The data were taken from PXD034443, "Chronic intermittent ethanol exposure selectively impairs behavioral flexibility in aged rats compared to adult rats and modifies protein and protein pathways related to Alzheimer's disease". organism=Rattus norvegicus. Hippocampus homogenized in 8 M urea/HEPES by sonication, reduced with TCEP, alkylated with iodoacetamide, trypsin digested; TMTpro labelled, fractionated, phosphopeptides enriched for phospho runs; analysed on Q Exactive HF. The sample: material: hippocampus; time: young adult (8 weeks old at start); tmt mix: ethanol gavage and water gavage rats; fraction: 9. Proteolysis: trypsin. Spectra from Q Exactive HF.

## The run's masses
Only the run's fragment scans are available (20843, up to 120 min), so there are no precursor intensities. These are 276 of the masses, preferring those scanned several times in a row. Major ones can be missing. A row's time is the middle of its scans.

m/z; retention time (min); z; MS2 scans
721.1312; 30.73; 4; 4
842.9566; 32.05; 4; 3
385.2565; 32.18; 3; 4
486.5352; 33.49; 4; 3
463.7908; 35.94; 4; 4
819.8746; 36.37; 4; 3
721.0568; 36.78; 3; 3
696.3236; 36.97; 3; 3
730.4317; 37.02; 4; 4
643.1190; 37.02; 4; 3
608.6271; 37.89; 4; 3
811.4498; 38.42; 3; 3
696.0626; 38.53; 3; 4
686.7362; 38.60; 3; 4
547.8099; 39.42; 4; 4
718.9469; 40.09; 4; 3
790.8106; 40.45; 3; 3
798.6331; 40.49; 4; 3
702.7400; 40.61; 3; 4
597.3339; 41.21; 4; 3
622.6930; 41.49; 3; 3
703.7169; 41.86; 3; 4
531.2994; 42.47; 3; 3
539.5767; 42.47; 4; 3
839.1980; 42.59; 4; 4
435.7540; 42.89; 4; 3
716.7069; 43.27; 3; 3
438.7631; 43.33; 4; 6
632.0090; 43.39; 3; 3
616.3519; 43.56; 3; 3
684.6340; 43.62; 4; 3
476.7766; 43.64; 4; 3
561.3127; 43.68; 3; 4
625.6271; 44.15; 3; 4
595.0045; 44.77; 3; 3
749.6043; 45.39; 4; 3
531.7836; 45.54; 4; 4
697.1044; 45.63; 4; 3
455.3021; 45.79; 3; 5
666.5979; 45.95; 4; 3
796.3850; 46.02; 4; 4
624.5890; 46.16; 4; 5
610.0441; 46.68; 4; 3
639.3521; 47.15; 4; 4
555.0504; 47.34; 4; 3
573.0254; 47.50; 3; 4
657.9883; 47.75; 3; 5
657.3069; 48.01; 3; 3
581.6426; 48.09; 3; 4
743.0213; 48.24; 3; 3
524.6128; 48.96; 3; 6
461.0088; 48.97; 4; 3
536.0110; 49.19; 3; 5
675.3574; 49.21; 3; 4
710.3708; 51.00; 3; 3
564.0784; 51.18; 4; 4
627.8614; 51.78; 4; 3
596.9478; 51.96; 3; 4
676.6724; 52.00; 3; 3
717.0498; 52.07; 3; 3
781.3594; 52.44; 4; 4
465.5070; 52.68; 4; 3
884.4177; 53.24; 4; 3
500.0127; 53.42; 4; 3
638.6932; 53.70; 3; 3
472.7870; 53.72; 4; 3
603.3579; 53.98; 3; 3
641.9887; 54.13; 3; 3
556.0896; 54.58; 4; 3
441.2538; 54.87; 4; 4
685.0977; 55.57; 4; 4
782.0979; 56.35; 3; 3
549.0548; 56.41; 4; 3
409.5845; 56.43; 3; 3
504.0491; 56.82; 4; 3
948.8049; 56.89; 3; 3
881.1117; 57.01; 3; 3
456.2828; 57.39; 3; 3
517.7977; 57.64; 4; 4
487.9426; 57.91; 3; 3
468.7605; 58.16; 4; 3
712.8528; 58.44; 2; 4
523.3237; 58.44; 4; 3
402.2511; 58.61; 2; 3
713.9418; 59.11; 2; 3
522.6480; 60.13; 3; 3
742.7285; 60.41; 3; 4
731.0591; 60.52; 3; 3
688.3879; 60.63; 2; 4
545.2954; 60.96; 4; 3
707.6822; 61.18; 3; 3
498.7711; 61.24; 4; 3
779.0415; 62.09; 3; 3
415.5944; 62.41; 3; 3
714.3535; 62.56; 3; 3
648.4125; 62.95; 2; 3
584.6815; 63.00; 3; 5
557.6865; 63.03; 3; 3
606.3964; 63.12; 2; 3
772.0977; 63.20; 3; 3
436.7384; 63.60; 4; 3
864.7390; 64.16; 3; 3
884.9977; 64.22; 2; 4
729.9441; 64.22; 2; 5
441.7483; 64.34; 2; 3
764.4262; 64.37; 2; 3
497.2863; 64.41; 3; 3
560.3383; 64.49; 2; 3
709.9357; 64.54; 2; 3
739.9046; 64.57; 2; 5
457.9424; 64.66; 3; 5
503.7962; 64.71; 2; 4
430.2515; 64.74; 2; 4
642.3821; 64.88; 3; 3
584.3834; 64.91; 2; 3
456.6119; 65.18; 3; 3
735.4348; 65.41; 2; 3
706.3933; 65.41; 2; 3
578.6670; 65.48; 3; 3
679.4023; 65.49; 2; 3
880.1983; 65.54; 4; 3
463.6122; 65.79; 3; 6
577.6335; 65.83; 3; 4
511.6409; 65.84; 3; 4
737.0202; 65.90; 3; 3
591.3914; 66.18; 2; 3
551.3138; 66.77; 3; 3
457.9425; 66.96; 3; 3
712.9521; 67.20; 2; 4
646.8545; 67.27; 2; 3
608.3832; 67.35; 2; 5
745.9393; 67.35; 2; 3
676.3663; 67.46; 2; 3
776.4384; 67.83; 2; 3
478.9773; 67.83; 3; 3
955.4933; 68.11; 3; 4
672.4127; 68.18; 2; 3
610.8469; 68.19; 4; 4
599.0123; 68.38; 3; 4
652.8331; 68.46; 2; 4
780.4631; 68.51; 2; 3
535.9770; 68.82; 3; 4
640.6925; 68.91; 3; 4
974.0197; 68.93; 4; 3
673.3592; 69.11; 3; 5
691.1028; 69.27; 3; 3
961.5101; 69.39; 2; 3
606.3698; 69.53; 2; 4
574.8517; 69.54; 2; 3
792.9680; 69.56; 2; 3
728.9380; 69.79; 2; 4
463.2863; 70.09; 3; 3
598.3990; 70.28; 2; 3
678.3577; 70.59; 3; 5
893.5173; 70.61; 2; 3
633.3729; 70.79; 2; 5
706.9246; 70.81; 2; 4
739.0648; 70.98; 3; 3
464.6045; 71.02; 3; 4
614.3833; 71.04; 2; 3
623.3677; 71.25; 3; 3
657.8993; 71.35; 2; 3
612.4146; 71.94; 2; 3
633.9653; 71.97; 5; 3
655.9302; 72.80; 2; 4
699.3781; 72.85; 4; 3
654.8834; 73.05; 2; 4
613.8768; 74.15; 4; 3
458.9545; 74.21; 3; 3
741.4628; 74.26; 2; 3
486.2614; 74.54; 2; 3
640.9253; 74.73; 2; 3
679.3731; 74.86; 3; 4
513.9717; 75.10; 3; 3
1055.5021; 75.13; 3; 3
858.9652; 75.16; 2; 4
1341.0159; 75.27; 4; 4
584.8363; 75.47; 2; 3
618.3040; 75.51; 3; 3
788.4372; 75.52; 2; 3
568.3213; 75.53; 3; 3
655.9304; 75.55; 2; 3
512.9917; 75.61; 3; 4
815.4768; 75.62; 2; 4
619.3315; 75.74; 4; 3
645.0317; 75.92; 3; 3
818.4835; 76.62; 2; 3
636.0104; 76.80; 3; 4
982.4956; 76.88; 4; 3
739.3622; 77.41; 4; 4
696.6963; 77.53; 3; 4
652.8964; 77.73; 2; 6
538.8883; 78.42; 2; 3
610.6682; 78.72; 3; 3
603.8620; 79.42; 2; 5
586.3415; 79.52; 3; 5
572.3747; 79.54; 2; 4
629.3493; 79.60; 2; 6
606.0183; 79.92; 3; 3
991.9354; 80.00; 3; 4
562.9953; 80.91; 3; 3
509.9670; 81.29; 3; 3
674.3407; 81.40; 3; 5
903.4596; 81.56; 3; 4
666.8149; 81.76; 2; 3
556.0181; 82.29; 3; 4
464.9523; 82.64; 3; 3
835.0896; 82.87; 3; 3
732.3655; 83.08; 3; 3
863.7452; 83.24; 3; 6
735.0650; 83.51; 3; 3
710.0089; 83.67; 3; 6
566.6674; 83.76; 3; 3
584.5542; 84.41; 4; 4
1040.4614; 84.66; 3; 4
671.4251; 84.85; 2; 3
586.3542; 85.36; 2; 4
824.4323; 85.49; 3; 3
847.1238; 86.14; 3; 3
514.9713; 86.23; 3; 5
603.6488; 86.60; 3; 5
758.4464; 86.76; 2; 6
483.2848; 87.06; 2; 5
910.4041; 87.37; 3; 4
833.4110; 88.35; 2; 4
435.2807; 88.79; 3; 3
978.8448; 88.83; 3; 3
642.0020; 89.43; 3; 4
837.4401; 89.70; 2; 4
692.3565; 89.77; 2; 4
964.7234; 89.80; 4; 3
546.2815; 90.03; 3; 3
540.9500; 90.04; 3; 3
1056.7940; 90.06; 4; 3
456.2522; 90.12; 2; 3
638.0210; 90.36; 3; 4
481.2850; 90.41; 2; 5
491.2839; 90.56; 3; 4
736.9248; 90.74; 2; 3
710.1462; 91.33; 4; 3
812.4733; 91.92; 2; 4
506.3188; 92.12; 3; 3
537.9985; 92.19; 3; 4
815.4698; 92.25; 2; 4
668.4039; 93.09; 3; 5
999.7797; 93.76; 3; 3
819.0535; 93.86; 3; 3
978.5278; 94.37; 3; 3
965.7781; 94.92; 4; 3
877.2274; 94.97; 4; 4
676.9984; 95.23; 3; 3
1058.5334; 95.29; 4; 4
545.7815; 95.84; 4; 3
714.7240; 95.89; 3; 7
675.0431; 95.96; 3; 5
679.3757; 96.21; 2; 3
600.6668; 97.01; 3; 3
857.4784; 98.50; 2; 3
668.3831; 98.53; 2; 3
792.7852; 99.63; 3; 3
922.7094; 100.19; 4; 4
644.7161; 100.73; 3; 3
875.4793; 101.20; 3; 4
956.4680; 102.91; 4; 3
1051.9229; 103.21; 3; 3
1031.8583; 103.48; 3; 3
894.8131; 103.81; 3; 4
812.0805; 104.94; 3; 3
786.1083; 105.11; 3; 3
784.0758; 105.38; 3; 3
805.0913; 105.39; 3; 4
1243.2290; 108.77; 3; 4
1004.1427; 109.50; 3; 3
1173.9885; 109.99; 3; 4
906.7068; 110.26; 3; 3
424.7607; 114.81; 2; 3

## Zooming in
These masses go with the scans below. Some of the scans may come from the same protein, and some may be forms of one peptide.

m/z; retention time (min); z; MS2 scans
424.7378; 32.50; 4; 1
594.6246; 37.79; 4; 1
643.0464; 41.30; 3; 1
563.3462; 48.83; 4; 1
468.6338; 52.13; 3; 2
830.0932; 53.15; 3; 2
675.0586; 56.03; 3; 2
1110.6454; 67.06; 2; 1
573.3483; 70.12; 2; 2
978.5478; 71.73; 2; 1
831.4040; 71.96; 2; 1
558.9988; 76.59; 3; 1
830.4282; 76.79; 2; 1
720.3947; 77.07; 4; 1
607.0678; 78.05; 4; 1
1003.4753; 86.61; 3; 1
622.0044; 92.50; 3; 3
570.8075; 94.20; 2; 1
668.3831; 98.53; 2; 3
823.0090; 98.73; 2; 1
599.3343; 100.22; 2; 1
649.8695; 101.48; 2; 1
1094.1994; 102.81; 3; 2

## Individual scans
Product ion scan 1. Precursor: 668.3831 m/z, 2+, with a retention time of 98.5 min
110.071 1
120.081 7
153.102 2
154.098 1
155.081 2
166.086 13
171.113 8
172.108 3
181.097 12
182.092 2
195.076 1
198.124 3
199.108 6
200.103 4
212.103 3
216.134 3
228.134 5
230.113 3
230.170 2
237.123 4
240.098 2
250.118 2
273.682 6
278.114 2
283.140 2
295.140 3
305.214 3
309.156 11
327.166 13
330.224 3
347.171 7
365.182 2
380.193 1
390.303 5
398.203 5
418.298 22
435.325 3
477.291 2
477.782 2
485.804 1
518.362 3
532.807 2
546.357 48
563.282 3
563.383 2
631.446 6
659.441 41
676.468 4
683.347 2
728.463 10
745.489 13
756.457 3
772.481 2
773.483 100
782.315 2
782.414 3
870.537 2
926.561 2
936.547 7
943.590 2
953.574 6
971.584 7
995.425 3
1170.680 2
Interpreted peaks: 773.483 = b4 | 546.357 = b2 | 659.441 = b3 | 418.298 = b1 | 166.086 = y1 | 745.489 = a4 | 327.166 = int(PTQ) | 181.097 = int(PT-H2O) | 309.156 = int(PTQ-H2O) | 171.113 = int(PT-CO) | 971.584 = b6 | 347.171 = y3-H2O | 120.081 = immonium F | 631.446 = a3 | 199.108 = int(PT) | 953.574 = b6-H2O | 398.203 = int(PTQA) | 228.134 = int(LN) | 390.303 = a1 | 200.103 = int(QA) | 237.123 = y2 | 172.108 = int(QA-CO) | 305.214 = tag ion | 563.282 = y5 | 518.362 = a2 | 756.457 = b4-NH3 | 230.113 = int(TQ) | 212.103 = int(NP) | 943.590 = a6 | 365.182 = y3 | 1170.680 = b8 | 870.537 = b5
Putative IDs:
1) [TMTpro]-LQLNPTQAF: almost certain
Protein: Microtubule-associated protein 1 light chain 3 alpha (Map1lc3a, Q6XVN8)

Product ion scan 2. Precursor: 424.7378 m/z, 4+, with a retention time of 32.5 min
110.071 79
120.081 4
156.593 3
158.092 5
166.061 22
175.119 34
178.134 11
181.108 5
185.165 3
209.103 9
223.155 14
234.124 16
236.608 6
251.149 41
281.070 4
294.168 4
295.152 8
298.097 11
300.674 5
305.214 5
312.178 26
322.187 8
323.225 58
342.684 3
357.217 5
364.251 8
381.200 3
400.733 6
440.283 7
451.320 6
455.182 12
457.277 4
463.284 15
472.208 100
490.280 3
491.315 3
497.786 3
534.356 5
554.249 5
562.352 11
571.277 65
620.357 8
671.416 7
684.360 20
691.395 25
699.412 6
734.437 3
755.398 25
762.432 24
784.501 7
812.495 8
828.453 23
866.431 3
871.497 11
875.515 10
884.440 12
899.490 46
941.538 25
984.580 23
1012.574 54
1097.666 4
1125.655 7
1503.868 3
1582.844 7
Interpreted peaks: 472.208 = y3 | 110.071 = immonium H | 571.277 = y4 | 1012.574 = b7 | 175.119 = y1 | 312.178 = y2 | 755.398 = y6 | 941.538 = b6 | 984.580 = a7 | 684.360 = y5 | 884.440 = y7 | 455.182 = y3-NH3 | 298.097 = int(C[Carbamidomethyl]H) | 209.103 = int(HA) | 295.152 = y2-NH3 | 812.495 = b5 | 784.501 = a5 | 1125.655 = b8 | 236.608 = y3^2 | 158.092 = y1-NH3 | 181.108 = int(HA-CO) | 554.249 = y4-NH3 | 357.217 = b4^2 | 305.214 = tag ion | 1097.666 = a8 | 294.168 = y2-H2O | 156.593 = y2^2 | 866.431 = y7-H2O | 342.684 = y5^2 | 381.200 = y10^3 | 497.786 = b7-H2O^2
Putative IDs:
1) [TMTpro]-LHASVEALVC[Carbamidomethyl]HR: almost certain
Protein: Sorting nexin-2 (Snx2, F7ENB2)

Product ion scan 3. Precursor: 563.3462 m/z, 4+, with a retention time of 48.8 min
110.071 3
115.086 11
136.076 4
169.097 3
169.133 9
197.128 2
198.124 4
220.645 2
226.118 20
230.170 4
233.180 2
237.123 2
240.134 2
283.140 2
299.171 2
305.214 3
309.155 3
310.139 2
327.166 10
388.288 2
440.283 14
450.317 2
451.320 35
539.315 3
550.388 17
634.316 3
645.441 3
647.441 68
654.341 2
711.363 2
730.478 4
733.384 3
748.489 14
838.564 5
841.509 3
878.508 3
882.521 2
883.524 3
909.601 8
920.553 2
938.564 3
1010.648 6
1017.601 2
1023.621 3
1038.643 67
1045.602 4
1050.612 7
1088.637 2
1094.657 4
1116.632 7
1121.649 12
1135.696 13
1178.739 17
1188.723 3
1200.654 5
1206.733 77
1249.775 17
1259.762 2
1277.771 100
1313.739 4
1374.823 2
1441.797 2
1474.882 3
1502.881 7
Interpreted peaks: 1277.771 = b7 | 1206.733 = b6 | 647.441 = y3 | 1038.643 = b4 | 451.320 = y1 | 226.118 = int(PQ) | 1249.775 = a7 | 1178.739 = a6 | 550.388 = y2 | 748.489 = y4 | 1135.696 = b5 | 327.166 = int(PQT) | 169.133 = int(PV-CO) | 909.601 = b3 | 1502.881 = b9 | 1010.648 = a4 | 838.564 = b2 | 730.478 = y4-H2O | 198.124 = int(PQ-CO) | 305.214 = tag ion | 1474.882 = a9 | 169.097 = int(PA) | 1188.723 = b6-H2O | 309.155 = int(PQT-H2O) | 197.128 = int(PV) | 1259.762 = b7-H2O | 240.134 = int(PAA) | 1374.823 = b8
Putative IDs:
1) [TMTpro]-TK[TMTpro]AEPAAPQTPVK[TMTpro]: almost certain
Protein: Myosin light chain 6B like 1 (Myl6bl1, D3ZHA7)

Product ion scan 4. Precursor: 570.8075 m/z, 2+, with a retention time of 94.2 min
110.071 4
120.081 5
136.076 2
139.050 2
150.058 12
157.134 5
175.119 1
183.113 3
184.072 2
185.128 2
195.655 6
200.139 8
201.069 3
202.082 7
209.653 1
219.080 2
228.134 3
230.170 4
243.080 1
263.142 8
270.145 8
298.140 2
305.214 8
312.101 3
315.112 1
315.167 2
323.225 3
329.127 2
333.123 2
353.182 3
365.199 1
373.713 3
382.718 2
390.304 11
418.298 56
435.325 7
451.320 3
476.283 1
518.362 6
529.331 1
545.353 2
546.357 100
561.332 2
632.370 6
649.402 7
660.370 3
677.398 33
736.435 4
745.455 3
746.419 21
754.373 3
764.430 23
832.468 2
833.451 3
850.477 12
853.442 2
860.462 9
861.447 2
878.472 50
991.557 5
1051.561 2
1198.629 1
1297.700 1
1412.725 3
Interpreted peaks: 546.357 = b2 | 418.298 = b1 | 878.472 = b5 | 677.398 = b3 | 764.430 = b4 | 746.419 = b4-H2O | 850.477 = a5 | 150.058 = y1 | 390.304 = a1 | 860.462 = b5-H2O | 200.139 = int(NL-CO) | 305.214 = tag ion | 263.142 = y2 | 202.082 = int(SN) | 649.402 = a3 | 518.362 = a2 | 991.557 = b6 | 736.435 = a4 | 660.370 = b3-NH3 | 201.069 = int(MS-H2O) | 228.134 = int(NL) | 861.447 = b5-NH3 | 184.072 = int(SN-H2O) | 315.167 = int(SNL) | 219.080 = int(MS) | 333.123 = int(MSN) | 315.112 = int(MSN-H2O) | 529.331 = b2-NH3
Putative IDs:
1) [TMTpro]-IQMSNLM: almost certain
Protein: V-type proton ATPase subunit E 1 (Atp6v1e1, Q6PCU2)

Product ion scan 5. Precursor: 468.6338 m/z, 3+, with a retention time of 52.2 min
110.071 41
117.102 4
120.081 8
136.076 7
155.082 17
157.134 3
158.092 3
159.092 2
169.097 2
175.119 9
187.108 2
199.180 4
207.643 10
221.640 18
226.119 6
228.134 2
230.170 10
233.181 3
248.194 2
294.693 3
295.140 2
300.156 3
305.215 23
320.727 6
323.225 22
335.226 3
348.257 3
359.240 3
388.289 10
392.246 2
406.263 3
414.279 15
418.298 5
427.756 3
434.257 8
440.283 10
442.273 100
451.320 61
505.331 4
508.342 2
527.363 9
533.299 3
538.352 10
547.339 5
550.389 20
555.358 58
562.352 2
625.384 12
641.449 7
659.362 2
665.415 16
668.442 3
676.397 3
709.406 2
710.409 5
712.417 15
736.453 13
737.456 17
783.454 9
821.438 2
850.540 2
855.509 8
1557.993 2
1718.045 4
Interpreted peaks: 442.273 = b1 | 451.320 = y1 | 555.358 = b2 | 110.071 = immonium H | 305.215 = tag ion | 550.389 = y2 | 221.640 = b1^2 | 665.415 = y3 | 414.279 = a1 | 736.453 = y4 | 527.363 = a2 | 427.756 = b5^2 | 668.442 = b3 | 300.156 = int(IAD)
Putative IDs:
1) [TMTpro]-HLIADVK[TMTpro]: almost certain
Protein: Solute carrier family 15 member 2 (Slc15a2, Q63424)

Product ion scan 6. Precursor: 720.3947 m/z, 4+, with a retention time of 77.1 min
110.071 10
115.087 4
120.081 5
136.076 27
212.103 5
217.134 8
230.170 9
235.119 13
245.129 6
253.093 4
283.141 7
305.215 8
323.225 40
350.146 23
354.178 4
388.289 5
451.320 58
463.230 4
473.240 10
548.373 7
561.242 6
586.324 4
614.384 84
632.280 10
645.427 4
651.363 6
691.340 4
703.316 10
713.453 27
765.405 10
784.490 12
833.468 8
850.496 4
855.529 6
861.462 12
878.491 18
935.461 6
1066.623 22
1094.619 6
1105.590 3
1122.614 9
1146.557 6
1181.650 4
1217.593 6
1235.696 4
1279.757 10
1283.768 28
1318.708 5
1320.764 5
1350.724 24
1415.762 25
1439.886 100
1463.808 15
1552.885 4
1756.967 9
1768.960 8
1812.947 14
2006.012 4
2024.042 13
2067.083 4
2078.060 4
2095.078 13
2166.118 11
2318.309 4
Interpreted peaks: 614.384 = y2 | 451.320 = y1 | 713.453 = y3 | 136.076 = immonium Y | 1415.762 = y10 | 1350.724 = b10 | 350.146 = int(PHD) | 1066.623 = y7 | 878.491 = b6 | 1463.808 = b11 | 1812.947 = b14 | 2095.078 = b17 | 235.119 = int(PH) | 2024.042 = b16 | 861.462 = b6-NH3 | 784.490 = y4 | 2166.118 = b18 | 110.071 = immonium H | 473.240 = int(PFLD) | 632.280 = int(PHDPNA) | 1756.967 = y13 | 1122.614 = b8 | 217.134 = int(PF-CO) | 305.215 = tag ion | 283.141 = int(PNA) | 1094.619 = a8 | 245.129 = int(PF) | 855.529 = y5 | 561.242 = int(PHDPN) | 120.081 = immonium F | 212.103 = int(NP) | 1318.708 = y9 | 253.093 = int(HD) | 1181.650 = y8 | 850.496 = a6 | 463.230 = int(DIPH) | 2067.083 = a17 | 2078.060 = b17-NH3 | 354.178 = int(PNAA) | 1235.696 = b9 | 586.324 = y13^3 | 1105.590 = b8-NH3
Putative IDs:
1) [TMTpro]-IGSTTNPFLDIPHDPNAAVYK[TMTpro]: almost certain
Protein: Pleckstrin and Sec7 domain containing 3 (Psd3, A0A8I5Y8H6)

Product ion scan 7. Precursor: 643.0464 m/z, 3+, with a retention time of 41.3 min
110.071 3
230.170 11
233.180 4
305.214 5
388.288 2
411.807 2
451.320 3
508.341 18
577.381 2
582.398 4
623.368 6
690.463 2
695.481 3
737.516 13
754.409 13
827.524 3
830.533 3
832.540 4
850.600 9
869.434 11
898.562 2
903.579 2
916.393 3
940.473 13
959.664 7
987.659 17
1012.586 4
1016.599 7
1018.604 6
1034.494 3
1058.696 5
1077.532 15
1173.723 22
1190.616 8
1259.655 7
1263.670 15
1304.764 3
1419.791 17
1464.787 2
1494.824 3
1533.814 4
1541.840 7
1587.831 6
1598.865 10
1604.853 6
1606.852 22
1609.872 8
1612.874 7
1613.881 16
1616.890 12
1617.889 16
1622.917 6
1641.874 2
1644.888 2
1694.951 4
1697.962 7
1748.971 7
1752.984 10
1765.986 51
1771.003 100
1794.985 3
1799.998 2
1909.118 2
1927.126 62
Interpreted peaks: 1927.126 = precursor | 1173.723 = b5 | 508.341 = y2 | 1419.791 = b7 | 987.659 = b3 | 1077.532 = y7 | 940.473 = y6 | 754.409 = y4 | 737.516 = b1 | 869.434 = y5 | 850.600 = b2 | 1190.616 = y8 | 959.664 = a3 | 623.368 = y3 | 1058.696 = b4 | 305.214 = tag ion | 110.071 = immonium H | 1304.764 = b6 | 451.320 = y1
Putative IDs:
1) [TMTpro]-K[TMTpro]IHADMDGK[TMTpro]: almost certain
Protein: Pleckstrin and Sec7 domain containing 3 (Psd3, A0A8I5Y8H6)

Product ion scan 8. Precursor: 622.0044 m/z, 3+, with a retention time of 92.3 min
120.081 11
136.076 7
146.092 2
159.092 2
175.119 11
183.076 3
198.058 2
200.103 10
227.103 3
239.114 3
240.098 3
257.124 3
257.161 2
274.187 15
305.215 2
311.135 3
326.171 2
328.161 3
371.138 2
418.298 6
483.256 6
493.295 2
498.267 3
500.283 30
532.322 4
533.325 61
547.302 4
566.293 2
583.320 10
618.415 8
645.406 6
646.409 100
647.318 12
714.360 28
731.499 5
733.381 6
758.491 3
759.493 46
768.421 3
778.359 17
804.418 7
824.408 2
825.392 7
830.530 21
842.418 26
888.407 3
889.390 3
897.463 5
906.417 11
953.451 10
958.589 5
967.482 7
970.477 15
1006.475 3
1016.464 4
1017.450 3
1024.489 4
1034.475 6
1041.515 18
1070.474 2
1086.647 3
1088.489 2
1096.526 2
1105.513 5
Interpreted peaks: 646.409 = b3 | 533.325 = b2 | 759.493 = b4 | 500.283 = y4 | 714.360 = y6-CH4SO | 842.418 = y7-CH4SO | 830.530 = b5 | 1041.515 = y9-CH4SO | 778.359 = y6 | 970.477 = y8-CH4SO | 274.187 = y2 | 647.318 = y5 | 175.119 = y1 | 906.417 = y7 | 583.320 = y5-CH4SO | 200.103 = int(AQ) | 618.415 = a3 | 418.298 = b1 | 1034.475 = y8 | 483.256 = y4-NH3 | 731.499 = a4 | 1105.513 = y9 | 958.589 = b6 | 1016.464 = y8-H2O | 1017.450 = y8-NH3 | 1086.647 = b7 | 889.390 = y7-NH3 | 888.407 = y7-H2O | 257.124 = int(QQ) | 227.103 = int(PE) | 328.161 = int(AQQ) | 305.215 = tag ion | 257.161 = y2-NH3 | 326.171 = int(PEV) | 1088.489 = y9-NH3
Putative IDs:
1) [TMTpro]-LDLIAQQMM[Oxidation]PEVR: almost certain
Protein: V-type proton ATPase subunit E 1 (Atp6v1e1, Q6PCU2)

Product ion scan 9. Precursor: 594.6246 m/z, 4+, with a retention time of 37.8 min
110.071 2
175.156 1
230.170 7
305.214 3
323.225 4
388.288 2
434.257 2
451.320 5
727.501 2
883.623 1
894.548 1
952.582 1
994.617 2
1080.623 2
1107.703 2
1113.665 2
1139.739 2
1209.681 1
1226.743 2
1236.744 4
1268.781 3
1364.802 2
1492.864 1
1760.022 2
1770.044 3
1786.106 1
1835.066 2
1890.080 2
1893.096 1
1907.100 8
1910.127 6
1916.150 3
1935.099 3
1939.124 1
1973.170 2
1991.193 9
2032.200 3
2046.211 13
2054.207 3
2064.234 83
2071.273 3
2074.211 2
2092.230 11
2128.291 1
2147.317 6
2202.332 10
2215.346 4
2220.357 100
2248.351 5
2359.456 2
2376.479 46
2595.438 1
Interpreted peaks: 451.320 = y1 | 1236.744 = b5 | 305.214 = tag ion | 1268.781 = y5 | 994.617 = b3 | 1107.703 = b4 | 434.257 = b1 | 1364.802 = b6 | 1139.739 = y4 | 1492.864 = b7 | 883.623 = y2
Putative IDs:
1) [TMTpro]-EK[TMTpro]QIEQQK[TMTpro]K[TMTpro]: highly likely
Protein: V-type proton ATPase subunit E 1 (Atp6v1e1, Q6PCU2)

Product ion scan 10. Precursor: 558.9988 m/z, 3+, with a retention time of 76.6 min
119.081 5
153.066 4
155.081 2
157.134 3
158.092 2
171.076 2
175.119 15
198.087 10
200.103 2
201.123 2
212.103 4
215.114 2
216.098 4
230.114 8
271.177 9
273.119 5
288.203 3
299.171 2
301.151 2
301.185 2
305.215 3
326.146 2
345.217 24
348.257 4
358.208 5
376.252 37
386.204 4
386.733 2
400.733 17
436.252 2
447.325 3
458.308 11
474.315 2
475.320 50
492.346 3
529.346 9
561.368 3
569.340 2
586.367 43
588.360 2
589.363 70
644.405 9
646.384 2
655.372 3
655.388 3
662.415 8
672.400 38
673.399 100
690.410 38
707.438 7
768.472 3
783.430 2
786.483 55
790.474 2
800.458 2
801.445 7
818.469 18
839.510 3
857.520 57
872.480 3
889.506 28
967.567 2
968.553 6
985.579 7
Interpreted peaks: 673.399 = y7 | 589.363 = b3 | 857.520 = y9 | 786.483 = y8 | 475.320 = b2 | 586.367 = y6 | 690.410 = b4 | 672.400 = b4-H2O | 376.252 = b1 | 889.506 = b6 | 818.469 = b5 | 175.119 = y1 | 458.308 = y4 | 198.087 = int(NT-H2O) | 271.177 = y2-NH3 | 529.346 = y5 | 662.415 = a4 | 230.114 = int(TQ) | 985.579 = y10 | 801.445 = b5-NH3 | 968.553 = y10-NH3 | 273.119 = int(SGAG) | 212.103 = int(TQ-H2O) | 216.098 = int(NT) | 348.257 = a1 | 839.510 = y9-H2O | 561.368 = a3 | 768.472 = y8-H2O | 447.325 = a2 | 288.203 = y2 | 655.388 = y7-H2O | 872.480 = b6-NH3 | 305.215 = tag ion | 158.092 = y1-NH3 | 201.123 = int(LS) | 301.151 = int(TQA) | 569.340 = y6-NH3 | 967.567 = y10-H2O | 790.474 = a5 | 299.171 = int(GAGI) | 200.103 = int(QA) | 800.458 = b5-H2O
Putative IDs:
1) [TMTpro]-AVNTQALSGAGILR: almost certain
Protein: Sorting nexin-2 (Snx2, F7ENB2)

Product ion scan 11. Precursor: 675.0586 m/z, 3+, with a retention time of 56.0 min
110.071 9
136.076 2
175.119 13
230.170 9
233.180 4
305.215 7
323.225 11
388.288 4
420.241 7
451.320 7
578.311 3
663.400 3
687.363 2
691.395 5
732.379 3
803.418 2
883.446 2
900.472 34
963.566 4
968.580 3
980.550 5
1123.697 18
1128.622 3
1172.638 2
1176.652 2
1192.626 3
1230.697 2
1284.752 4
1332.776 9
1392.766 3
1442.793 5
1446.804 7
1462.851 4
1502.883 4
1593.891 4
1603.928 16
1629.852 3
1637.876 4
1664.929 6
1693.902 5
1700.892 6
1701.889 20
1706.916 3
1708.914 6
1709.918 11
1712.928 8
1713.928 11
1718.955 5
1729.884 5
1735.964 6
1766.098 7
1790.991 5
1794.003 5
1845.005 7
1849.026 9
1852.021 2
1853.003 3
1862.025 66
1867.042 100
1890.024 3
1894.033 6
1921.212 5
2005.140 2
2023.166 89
Interpreted peaks: 2023.166 = precursor | 900.472 = y9 | 1123.697 = b5 | 1603.928 = y13 | 175.119 = y1 | 1332.776 = y10 | 420.241 = b1 | 305.215 = tag ion | 1664.929 = b11 | 1735.964 = b12 | 691.395 = b4 | 1462.851 = b9 | 1593.891 = b10 | 1502.883 = y12 | 578.311 = b3 | 732.379 = y7 | 663.400 = a4 | 883.446 = y9-NH3 | 803.418 = y8
Putative IDs:
1) [TMTpro]-DTGIK[TMTpro]PANGMAAIR: almost certain
Protein: Solute carrier family 15 member 2 (Slc15a2, Q63424)

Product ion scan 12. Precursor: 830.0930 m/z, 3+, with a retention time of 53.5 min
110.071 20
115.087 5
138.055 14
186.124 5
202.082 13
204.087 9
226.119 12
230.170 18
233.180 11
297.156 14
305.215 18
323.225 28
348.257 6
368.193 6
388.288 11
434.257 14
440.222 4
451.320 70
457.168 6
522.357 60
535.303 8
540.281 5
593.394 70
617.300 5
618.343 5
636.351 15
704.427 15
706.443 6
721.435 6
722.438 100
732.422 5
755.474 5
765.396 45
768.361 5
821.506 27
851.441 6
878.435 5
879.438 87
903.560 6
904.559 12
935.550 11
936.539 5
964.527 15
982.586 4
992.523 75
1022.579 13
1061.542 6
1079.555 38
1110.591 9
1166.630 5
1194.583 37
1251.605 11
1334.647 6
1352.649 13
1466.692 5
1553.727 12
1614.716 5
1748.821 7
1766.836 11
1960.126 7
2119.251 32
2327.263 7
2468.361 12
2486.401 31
Interpreted peaks: 722.438 = y4 | 879.438 = b5 | 992.523 = b6 | 593.394 = y3 | 451.320 = y1 | 522.357 = y2 | 765.396 = b4 | 1079.555 = b7 | 1194.583 = b8 | 821.506 = y5 | 305.215 = tag ion | 964.527 = a6 | 704.427 = y4-H2O | 636.351 = b3 | 434.257 = b1 | 1022.579 = y7 | 1352.649 = b10 | 202.082 = int(NS) | 1553.727 = b12 | 935.550 = y6 | 1251.605 = b9 | 1766.836 = b14 | 535.303 = b2 | 1748.821 = b14-H2O | 1061.542 = b7-H2O | 1334.647 = b10-H2O | 851.441 = a5 | 1466.692 = b11 | 618.343 = b3-H2O
Putative IDs:
1) [TMTpro]-ETTENLSN[Deamidated]GTNSNVEAAK[TMTpro]: almost certain
Protein: Pleckstrin and Sec7 domain containing 3 (Psd3, A0A8I5Y8H6)

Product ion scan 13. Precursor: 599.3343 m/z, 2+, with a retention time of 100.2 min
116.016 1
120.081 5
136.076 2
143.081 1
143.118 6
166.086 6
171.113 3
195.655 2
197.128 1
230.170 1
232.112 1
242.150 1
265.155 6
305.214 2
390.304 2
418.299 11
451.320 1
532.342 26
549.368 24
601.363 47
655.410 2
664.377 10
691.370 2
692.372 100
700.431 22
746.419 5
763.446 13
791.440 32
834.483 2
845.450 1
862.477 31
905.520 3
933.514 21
Interpreted peaks: 692.372 = b3 | 791.440 = b4 | 862.477 = b5 | 532.342 = b2 | 933.514 = b6 | 763.446 = a4 | 418.299 = b1 | 664.377 = a3 | 166.086 = y1 | 143.118 = int(VA-CO) | 265.155 = y2 | 120.081 = immonium F | 171.113 = int(VA) | 905.520 = a6 | 305.214 = tag ion | 390.304 = a1 | 834.483 = a5 | 143.081 = int(AA) | 242.150 = int(VAA) | 845.450 = b5-NH3
Putative IDs:
1) [TMTpro]-INC[Carbamidomethyl]VAAVF: almost certain
Protein: Pleckstrin and Sec7 domain containing 3 (Psd3, A0A8I5Y8H6)

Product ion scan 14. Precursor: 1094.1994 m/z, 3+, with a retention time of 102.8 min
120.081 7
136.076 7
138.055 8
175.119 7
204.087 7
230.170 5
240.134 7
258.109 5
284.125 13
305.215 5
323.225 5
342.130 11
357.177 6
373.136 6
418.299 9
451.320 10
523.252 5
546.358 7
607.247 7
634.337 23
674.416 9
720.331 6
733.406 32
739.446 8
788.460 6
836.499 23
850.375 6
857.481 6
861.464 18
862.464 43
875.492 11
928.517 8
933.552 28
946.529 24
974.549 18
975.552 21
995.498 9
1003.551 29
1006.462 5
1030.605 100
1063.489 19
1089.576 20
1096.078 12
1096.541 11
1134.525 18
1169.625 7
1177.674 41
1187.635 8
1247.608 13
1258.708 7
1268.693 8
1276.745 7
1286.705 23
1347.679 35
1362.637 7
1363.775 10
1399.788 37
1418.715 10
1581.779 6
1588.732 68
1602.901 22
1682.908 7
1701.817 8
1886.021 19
Interpreted peaks: 733.406 = b4 | 634.337 = b3 | 975.552 = b6+i | 1089.576 = b7 | 974.549 = b6 | 861.464 = b5 | 136.076 = immonium Y | 607.247 = y5 | 175.119 = y1 | 720.331 = y6 | 305.215 = tag ion
Putative IDs:
1) [TMTpro]-DVDVQIDQEAYLPEDIAGGVEIYN[Ammonia-loss]GDR: less likely
Protein: a variant or close relative of V-type proton ATPase subunit E 1 (Atp6v1e1, Q6PCU2), if the peptide is right

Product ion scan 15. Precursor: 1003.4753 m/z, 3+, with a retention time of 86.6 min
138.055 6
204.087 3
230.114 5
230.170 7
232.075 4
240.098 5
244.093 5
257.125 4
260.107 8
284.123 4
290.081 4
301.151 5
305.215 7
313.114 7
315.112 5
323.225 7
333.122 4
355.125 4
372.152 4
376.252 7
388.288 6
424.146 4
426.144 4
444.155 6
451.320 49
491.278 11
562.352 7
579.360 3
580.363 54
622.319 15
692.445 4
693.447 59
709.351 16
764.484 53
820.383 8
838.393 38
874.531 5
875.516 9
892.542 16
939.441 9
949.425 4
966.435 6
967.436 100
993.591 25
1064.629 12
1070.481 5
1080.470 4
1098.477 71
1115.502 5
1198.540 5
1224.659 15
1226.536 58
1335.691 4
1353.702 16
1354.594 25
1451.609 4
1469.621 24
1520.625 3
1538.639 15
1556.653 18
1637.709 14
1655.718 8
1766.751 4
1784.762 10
Interpreted peaks: 967.436 = b6 | 1098.477 = b7 | 693.447 = y3 | 1226.536 = b8 | 580.363 = y2 | 764.484 = y4 | 451.320 = y1 | 838.393 = b5 | 1354.594 = b9 | 993.591 = y6 | 1469.621 = b10 | 1556.653 = b11 | 892.542 = y5 | 1353.702 = y9 | 709.351 = b4 | 1224.659 = y8 | 622.319 = b3 | 1538.639 = b11-H2O | 1637.709 = b12-H2O | 1064.629 = y7 | 491.278 = b2 | 1784.762 = b13 | 939.441 = a6 | 875.516 = y5-NH3 | 260.107 = int(MQ) | 1655.718 = b12 | 820.383 = b5-H2O | 562.352 = y2-H2O | 376.252 = b1 | 305.215 = tag ion | 1198.540 = a8 | 1070.481 = a7 | 301.151 = int(ATQ) | 874.531 = y5-H2O | 315.112 = int(C[Carbamidomethyl]AT-H2O) | 244.093 = int(QD) | 230.114 = int(TQ) | 1451.609 = b10-H2O | 290.081 = int(EC[Carbamidomethyl]) | 372.152 = int(QQD) | 257.125 = int(QQ) | 1080.470 = b7-H2O | 1335.691 = y9-H2O | 949.425 = b6-H2O | 232.075 = int(C[Carbamidomethyl]A) | 1766.751 = b13-H2O | 333.122 = int(C[Carbamidomethyl]AT)
Putative IDs:
1) [TMTpro]-ADMSEEMQQDSVEC[Carbamidomethyl]ATQALEK[TMTpro]: almost certain
Protein: Dynein light chain 1, cytoplasmic (Dynll1, P63170)

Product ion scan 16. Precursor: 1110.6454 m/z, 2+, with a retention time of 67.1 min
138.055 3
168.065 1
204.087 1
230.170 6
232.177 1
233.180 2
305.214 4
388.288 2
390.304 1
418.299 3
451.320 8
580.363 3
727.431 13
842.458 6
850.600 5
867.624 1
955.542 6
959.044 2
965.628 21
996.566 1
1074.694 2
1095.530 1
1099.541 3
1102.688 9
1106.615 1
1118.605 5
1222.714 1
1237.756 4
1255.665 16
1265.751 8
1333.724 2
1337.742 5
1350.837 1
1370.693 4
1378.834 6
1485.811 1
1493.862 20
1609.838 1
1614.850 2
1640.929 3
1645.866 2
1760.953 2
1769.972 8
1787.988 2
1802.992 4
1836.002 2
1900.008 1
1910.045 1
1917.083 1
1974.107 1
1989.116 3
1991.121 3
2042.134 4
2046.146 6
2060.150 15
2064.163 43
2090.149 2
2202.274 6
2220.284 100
Interpreted peaks: 2220.284 = precursor | 965.628 = b3 | 1493.862 = b7 | 1255.665 = y7 | 727.431 = y3 | 1102.688 = b4 | 451.320 = y1 | 1265.751 = b5 | 1769.972 = b9 | 842.458 = y4 | 955.542 = y5 | 1378.834 = b6 | 1118.605 = y6 | 850.600 = b2 | 305.214 = tag ion | 1802.992 = y9 | 1370.693 = y8 | 1237.756 = a5 | 418.299 = b1 | 580.363 = y2 | 1640.929 = b8 | 1074.694 = a4 | 390.304 = a1 | 1350.837 = a6
Putative IDs:
1) [TMTpro]-LK[TMTpro]DHYLDFEK[TMTpro]: almost certain
Protein: Pleckstrin and Sec7 domain containing 3 (Psd3, A0A8I5Y8H6)

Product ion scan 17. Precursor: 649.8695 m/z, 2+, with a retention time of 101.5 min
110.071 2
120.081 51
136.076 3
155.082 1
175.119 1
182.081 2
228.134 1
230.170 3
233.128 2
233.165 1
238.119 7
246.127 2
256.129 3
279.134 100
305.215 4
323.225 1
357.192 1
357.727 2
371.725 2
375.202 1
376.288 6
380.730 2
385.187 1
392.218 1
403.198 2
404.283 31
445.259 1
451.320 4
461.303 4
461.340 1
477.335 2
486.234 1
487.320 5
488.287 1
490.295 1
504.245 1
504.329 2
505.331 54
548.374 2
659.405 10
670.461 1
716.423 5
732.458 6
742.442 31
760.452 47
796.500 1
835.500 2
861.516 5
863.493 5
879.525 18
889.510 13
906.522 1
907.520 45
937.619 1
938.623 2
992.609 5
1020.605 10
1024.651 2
Interpreted peaks: 279.134 = y2 | 505.331 = b2 | 120.081 = immonium F | 760.452 = b5 | 907.520 = b6 | 742.442 = b5-H2O | 404.283 = b1 | 879.525 = a6 | 889.510 = b6-H2O | 659.405 = b4 | 1020.605 = b7 | 238.119 = int(TPG-H2O) | 376.288 = a1 | 732.458 = a5 | 992.609 = a7 | 487.320 = b2-H2O | 305.215 = tag ion | 256.129 = int(TPG) | 136.076 = immonium Y | 182.081 = y1 | 477.335 = a2 | 403.198 = int(PGTF) | 392.218 = y3 | 155.082 = int(PG)
Putative IDs:
1) [TMTpro]-VTPGTFIPY: almost certain
Protein: C-Jun-amino-terminal kinase-interacting protein 4 (Spag9, A0A0G2K6E8)

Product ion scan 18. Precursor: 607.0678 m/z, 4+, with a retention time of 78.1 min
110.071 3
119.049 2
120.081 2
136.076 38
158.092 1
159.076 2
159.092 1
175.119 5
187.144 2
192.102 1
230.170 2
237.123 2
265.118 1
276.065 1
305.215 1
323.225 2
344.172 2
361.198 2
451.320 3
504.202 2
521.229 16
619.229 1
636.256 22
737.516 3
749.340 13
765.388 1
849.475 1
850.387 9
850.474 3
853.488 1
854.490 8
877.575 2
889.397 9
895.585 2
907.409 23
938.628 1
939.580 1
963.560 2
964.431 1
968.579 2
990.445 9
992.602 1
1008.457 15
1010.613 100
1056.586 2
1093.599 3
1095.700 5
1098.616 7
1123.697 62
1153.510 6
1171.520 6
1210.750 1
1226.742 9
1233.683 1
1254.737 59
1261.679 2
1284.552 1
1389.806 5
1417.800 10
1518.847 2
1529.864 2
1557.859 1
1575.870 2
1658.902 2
Interpreted peaks: 1010.613 = b4 | 1123.697 = b5 | 1254.737 = b6 | 136.076 = immonium Y | 907.409 = y7 | 636.256 = y4 | 521.229 = y3 | 1008.457 = y8 | 749.340 = y5 | 1417.800 = b7 | 889.397 = y7-H2O | 990.445 = y8-H2O | 850.387 = y6 | 1226.742 = a6 | 1153.510 = y9-H2O | 1171.520 = y9 | 175.119 = y1 | 1095.700 = a5 | 1389.806 = a7 | 737.516 = b1 | 1658.902 = b10-H2O | 1575.870 = b9 | 361.198 = y2 | 159.076 = int(GT) | 344.172 = y2-NH3 | 877.575 = b3-H2O | 1518.847 = b8 | 237.123 = int(YT-CO) | 504.202 = y3-NH3 | 895.585 = b3 | 159.092 = immonium W | 305.215 = tag ion | 265.118 = int(YT) | 1284.552 = y10-H2O | 276.065 = int(DC[Carbamidomethyl]) | 992.602 = b4-H2O | 619.229 = y4-NH3 | 158.092 = y1-NH3 | 1557.859 = b9-H2O
Putative IDs:
1) [TMTpro]-K[TMTpro]GTDIMYTGTLDC[Carbamidomethyl]WR: almost certain
Protein: ADP/ATP translocase 2 (Slc25a5, Q09073)

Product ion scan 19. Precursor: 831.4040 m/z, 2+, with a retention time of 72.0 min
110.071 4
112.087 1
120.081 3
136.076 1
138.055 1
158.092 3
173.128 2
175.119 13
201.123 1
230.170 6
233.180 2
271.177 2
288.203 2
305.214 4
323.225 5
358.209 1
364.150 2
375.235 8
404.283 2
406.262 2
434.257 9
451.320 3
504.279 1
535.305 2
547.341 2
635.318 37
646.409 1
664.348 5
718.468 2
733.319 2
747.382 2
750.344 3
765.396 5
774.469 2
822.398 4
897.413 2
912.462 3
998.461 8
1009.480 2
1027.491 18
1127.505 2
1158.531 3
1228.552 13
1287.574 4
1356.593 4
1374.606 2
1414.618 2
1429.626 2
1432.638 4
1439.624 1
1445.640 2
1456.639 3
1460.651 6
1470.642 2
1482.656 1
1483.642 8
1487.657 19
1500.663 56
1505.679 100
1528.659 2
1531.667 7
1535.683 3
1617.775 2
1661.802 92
Interpreted peaks: 1661.802 = precursor | 635.318 = y5 | 1027.491 = b6 | 175.119 = y1 | 1228.552 = y10 | 434.257 = b1 | 998.461 = y8 | 375.235 = y3 | 765.396 = b4 | 664.348 = b3 | 305.214 = tag ion | 1287.574 = b8 | 1356.593 = b9-H2O | 822.398 = precursor-H2O^2 | 120.081 = immonium F | 1158.531 = b7 | 912.462 = b5 | 158.092 = y1-NH3 | 750.344 = y6 | 1127.505 = y9 | 897.413 = y7 | 406.262 = a1 | 288.203 = y2 | 1009.480 = b6-H2O | 535.305 = b2 | 747.382 = b4-H2O | 1374.606 = b9 | 733.319 = y6-NH3 | 364.150 = int(TFD) | 271.177 = y2-NH3 | 358.209 = y3-NH3 | 504.279 = y4 | 112.087 = immonium R-NH3
Putative IDs:
1) [TMTpro]-ETETFDMESLR: almost certain
Protein: Serine/threonine-protein kinase TAO3 (Taok3, Q53UA7)

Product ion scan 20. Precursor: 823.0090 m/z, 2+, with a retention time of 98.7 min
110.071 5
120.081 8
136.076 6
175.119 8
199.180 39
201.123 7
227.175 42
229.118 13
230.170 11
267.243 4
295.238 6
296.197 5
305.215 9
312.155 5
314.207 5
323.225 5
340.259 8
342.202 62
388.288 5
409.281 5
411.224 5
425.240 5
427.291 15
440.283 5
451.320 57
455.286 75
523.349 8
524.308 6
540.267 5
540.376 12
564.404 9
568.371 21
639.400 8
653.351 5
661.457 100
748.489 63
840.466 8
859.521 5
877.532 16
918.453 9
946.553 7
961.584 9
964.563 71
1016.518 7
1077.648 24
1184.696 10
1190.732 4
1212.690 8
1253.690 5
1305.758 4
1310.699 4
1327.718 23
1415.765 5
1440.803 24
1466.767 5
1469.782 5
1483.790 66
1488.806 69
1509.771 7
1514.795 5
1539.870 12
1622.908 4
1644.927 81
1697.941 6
Interpreted peaks: 661.457 = y3 | 455.286 = b4 | 964.563 = y6 | 748.489 = y4 | 342.202 = int(ILD) | 451.320 = y1 | 227.175 = b2 | 199.180 = a2 | 1077.648 = y7 | 568.371 = b5 | 877.532 = y5 | 427.291 = a4 | 229.118 = int(LD) | 540.376 = a5 | 564.404 = y2 | 305.215 = tag ion | 340.259 = b3 | 201.123 = int(IS) | 946.553 = y6-H2O | 859.521 = y5-H2O | 314.207 = int(LIS) | 296.197 = int(LIS-H2O) | 1190.732 = y8 | 1305.758 = y9
Putative IDs:
1) IILDLISESPIK[TMTpro]: almost certain
Protein: Heterogeneous nuclear ribonucleoprotein K (Hnrnpk, P61980)

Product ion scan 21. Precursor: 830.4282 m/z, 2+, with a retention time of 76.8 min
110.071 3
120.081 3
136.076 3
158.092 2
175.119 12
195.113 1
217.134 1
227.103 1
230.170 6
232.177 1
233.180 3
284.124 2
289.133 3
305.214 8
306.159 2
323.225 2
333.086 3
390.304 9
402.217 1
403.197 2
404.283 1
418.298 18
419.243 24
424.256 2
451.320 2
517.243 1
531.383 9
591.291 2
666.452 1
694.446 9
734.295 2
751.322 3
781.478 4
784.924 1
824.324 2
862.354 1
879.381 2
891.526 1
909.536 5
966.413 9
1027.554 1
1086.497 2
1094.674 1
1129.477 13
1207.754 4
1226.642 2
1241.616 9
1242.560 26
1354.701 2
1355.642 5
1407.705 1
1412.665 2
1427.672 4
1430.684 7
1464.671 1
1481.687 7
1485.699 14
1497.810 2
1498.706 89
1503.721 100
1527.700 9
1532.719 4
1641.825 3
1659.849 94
Interpreted peaks: 1659.849 = precursor | 1242.560 = y10 | 419.243 = y3 | 418.298 = b1 | 1129.477 = y9 | 175.119 = y1 | 1241.616 = b8 | 531.383 = b2 | 966.413 = y8 | 390.304 = a1 | 694.446 = b3 | 305.214 = tag ion | 909.536 = b5 | 781.478 = b4 | 333.086 = int(C[Carbamidomethyl]GD) | 751.322 = y6 | 136.076 = immonium Y | 289.133 = y2-NH3 | 879.381 = y7 | 591.291 = y5 | 1354.701 = b9 | 158.092 = y1-NH3 | 306.159 = y2 | 734.295 = y6-NH3 | 666.452 = a3 | 517.243 = y4-NH3 | 891.526 = b5-H2O | 402.217 = y3-NH3 | 862.354 = y7-NH3
Putative IDs:
1) [TMTpro]-ILYSQC[Carbamidomethyl]GDLMR: almost certain
Protein: Myosin light chain 6B like 1 (Myl6bl1, D3ZHA7)

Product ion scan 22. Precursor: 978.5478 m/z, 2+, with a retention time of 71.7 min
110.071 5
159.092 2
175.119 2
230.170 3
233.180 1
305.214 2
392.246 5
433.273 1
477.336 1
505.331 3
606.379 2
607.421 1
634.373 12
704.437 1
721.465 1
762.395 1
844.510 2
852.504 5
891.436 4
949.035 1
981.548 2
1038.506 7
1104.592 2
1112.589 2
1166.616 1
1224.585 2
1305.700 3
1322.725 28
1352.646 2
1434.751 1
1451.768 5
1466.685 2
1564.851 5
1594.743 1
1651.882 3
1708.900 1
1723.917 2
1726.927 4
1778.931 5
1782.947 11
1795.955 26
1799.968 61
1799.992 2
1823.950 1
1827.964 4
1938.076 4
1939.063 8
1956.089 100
Interpreted peaks: 1956.089 = precursor | 1322.725 = y8 | 634.373 = b3 | 392.246 = b1 | 1451.768 = y9 | 852.504 = y4 | 1564.851 = y10 | 1305.700 = y8-NH3 | 505.331 = b2 | 305.214 = tag ion | 1112.589 = y6 | 606.379 = a3 | 175.119 = y1 | 981.548 = y5 | 844.510 = b5 | 1104.592 = b7 | 704.437 = y3-NH3 | 1434.751 = y9-NH3 | 477.336 = a2 | 721.465 = y3 | 607.421 = y2
Putative IDs:
1) [TMTpro]-SLEPLMEMNK[TMTpro]R: almost certain
Protein: Disks large homolog 2 (Dlg2, Q63622)

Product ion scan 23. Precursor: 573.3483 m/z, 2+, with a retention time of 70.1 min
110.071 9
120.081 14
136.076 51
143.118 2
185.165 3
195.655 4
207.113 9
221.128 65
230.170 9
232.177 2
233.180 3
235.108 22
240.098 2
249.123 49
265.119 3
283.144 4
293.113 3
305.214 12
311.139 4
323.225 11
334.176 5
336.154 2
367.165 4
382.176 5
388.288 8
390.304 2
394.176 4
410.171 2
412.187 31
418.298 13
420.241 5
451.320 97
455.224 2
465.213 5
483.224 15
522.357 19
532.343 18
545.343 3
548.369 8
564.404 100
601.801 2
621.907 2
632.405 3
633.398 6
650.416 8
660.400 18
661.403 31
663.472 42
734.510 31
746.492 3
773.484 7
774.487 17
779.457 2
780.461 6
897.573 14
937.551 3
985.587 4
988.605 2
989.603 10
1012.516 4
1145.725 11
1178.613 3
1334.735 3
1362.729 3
Interpreted peaks: 564.404 = y2 | 451.320 = y1 | 221.128 = a2 | 136.076 = immonium Y | 249.123 = b2 | 663.472 = y3 | 412.187 = b3 | 734.510 = y4 | 235.108 = int(YA) | 483.224 = b4 | 120.081 = immonium F | 897.573 = y5 | 305.214 = tag ion | 207.113 = int(YA-CO) | 334.176 = int(YAV) | 465.213 = b4-H2O | 382.176 = int(FYA) | 311.139 = int(FY) | 283.144 = int(FY-CO) | 394.176 = b3-H2O
Putative IDs:
1) TFYAVLK[TMTpro]: almost certain
Protein: Pleckstrin and Sec7 domain containing 3 (Psd3, A0A8I5Y8H6)

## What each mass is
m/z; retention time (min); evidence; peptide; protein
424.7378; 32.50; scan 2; [TMTpro]-LHASVEALVC[Carbamidomethyl]HR; Snx2
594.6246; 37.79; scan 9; [TMTpro]-EK[TMTpro]QIEQQK[TMTpro]K[TMTpro]; Atp6v1e1
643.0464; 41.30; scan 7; [TMTpro]-K[TMTpro]IHADMDGK[TMTpro]; Psd3
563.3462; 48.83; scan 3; [TMTpro]-TK[TMTpro]AEPAAPQTPVK[TMTpro]; Myl6bl1
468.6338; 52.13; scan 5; [TMTpro]-HLIADVK[TMTpro]; Slc15a2
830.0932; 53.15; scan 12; [TMTpro]-ETTENLSN[Deamidated]GTNSNVEAAK[TMTpro]; Psd3
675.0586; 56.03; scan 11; [TMTpro]-DTGIK[TMTpro]PANGMAAIR; Slc15a2
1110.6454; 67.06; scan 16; [TMTpro]-LK[TMTpro]DHYLDFEK[TMTpro]; Psd3
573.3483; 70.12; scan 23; TFYAVLK[TMTpro]; Psd3
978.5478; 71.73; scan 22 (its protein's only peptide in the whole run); [TMTpro]-SLEPLMEMNK[TMTpro]R; Dlg2 (rests on one peptide)
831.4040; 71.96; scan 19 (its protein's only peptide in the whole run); [TMTpro]-ETETFDMESLR; Taok3 (rests on one peptide)
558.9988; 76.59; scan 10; [TMTpro]-AVNTQALSGAGILR; Snx2
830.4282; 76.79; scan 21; [TMTpro]-ILYSQC[Carbamidomethyl]GDLMR; Myl6bl1
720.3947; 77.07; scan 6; [TMTpro]-IGSTTNPFLDIPHDPNAAVYK[TMTpro]; Psd3
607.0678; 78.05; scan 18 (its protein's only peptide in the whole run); [TMTpro]-K[TMTpro]GTDIMYTGTLDC[Carbamidomethyl]WR; Slc25a5 (rests on one peptide)
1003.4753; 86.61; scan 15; [TMTpro]-ADMSEEMQQDSVEC[Carbamidomethyl]ATQALEK[TMTpro]; Dynll1
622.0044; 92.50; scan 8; [TMTpro]-LDLIAQQMM[Oxidation]PEVR; Atp6v1e1
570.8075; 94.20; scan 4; [TMTpro]-IQMSNLM; Atp6v1e1
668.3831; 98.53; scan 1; [TMTpro]-LQLNPTQAF; Map1lc3a
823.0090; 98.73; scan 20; IILDLISESPIK[TMTpro]; Hnrnpk
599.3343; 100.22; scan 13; [TMTpro]-INC[Carbamidomethyl]VAAVF; Psd3
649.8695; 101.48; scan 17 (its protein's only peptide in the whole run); [TMTpro]-VTPGTFIPY; Spag9 (rests on one peptide)
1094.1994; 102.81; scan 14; [TMTpro]-DVDVQIDQEAYLPEDIAGGVEIYN[Ammonia-loss]GDR (only a guess); a variant or close relative of Atp6v1e1, if the peptide is right

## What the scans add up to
- Scans 2 and 10: 2 peptides of Sorting nexin-2 (Snx2, F7ENB2). These scans cover residues 270-283 and 323-334 of its 523 residues.
- Scans 3 and 21: 2 peptides of Myosin light chain 6B like 1 (Myl6bl1, D3ZHA7). These scans cover residues 33-45 and 83-93 of its 207 residues.
- Scans 4, 8 and 9: 3 peptides of V-type proton ATPase subunit E 1 (Atp6v1e1, Q6PCU2). These scans cover residues 61-76 and 200-212 of its 226 residues. Scan 14 may belong here too.
- Scans 5 and 11: 2 peptides of Solute carrier family 15 member 2 (Slc15a2, Q63424). These scans cover residues 291-297 and 505-518 of its 729 residues.
- Scans 6, 7, 12, 13, 16 and 23: 6 peptides of Pleckstrin and Sec7 domain containing 3 (Psd3, A0A8I5Y8H6). These scans cover residues 818-835, 1016-1036, 1043-1051, 1062-1068, 1141-1148 and 1217-1226 of its 1296 residues.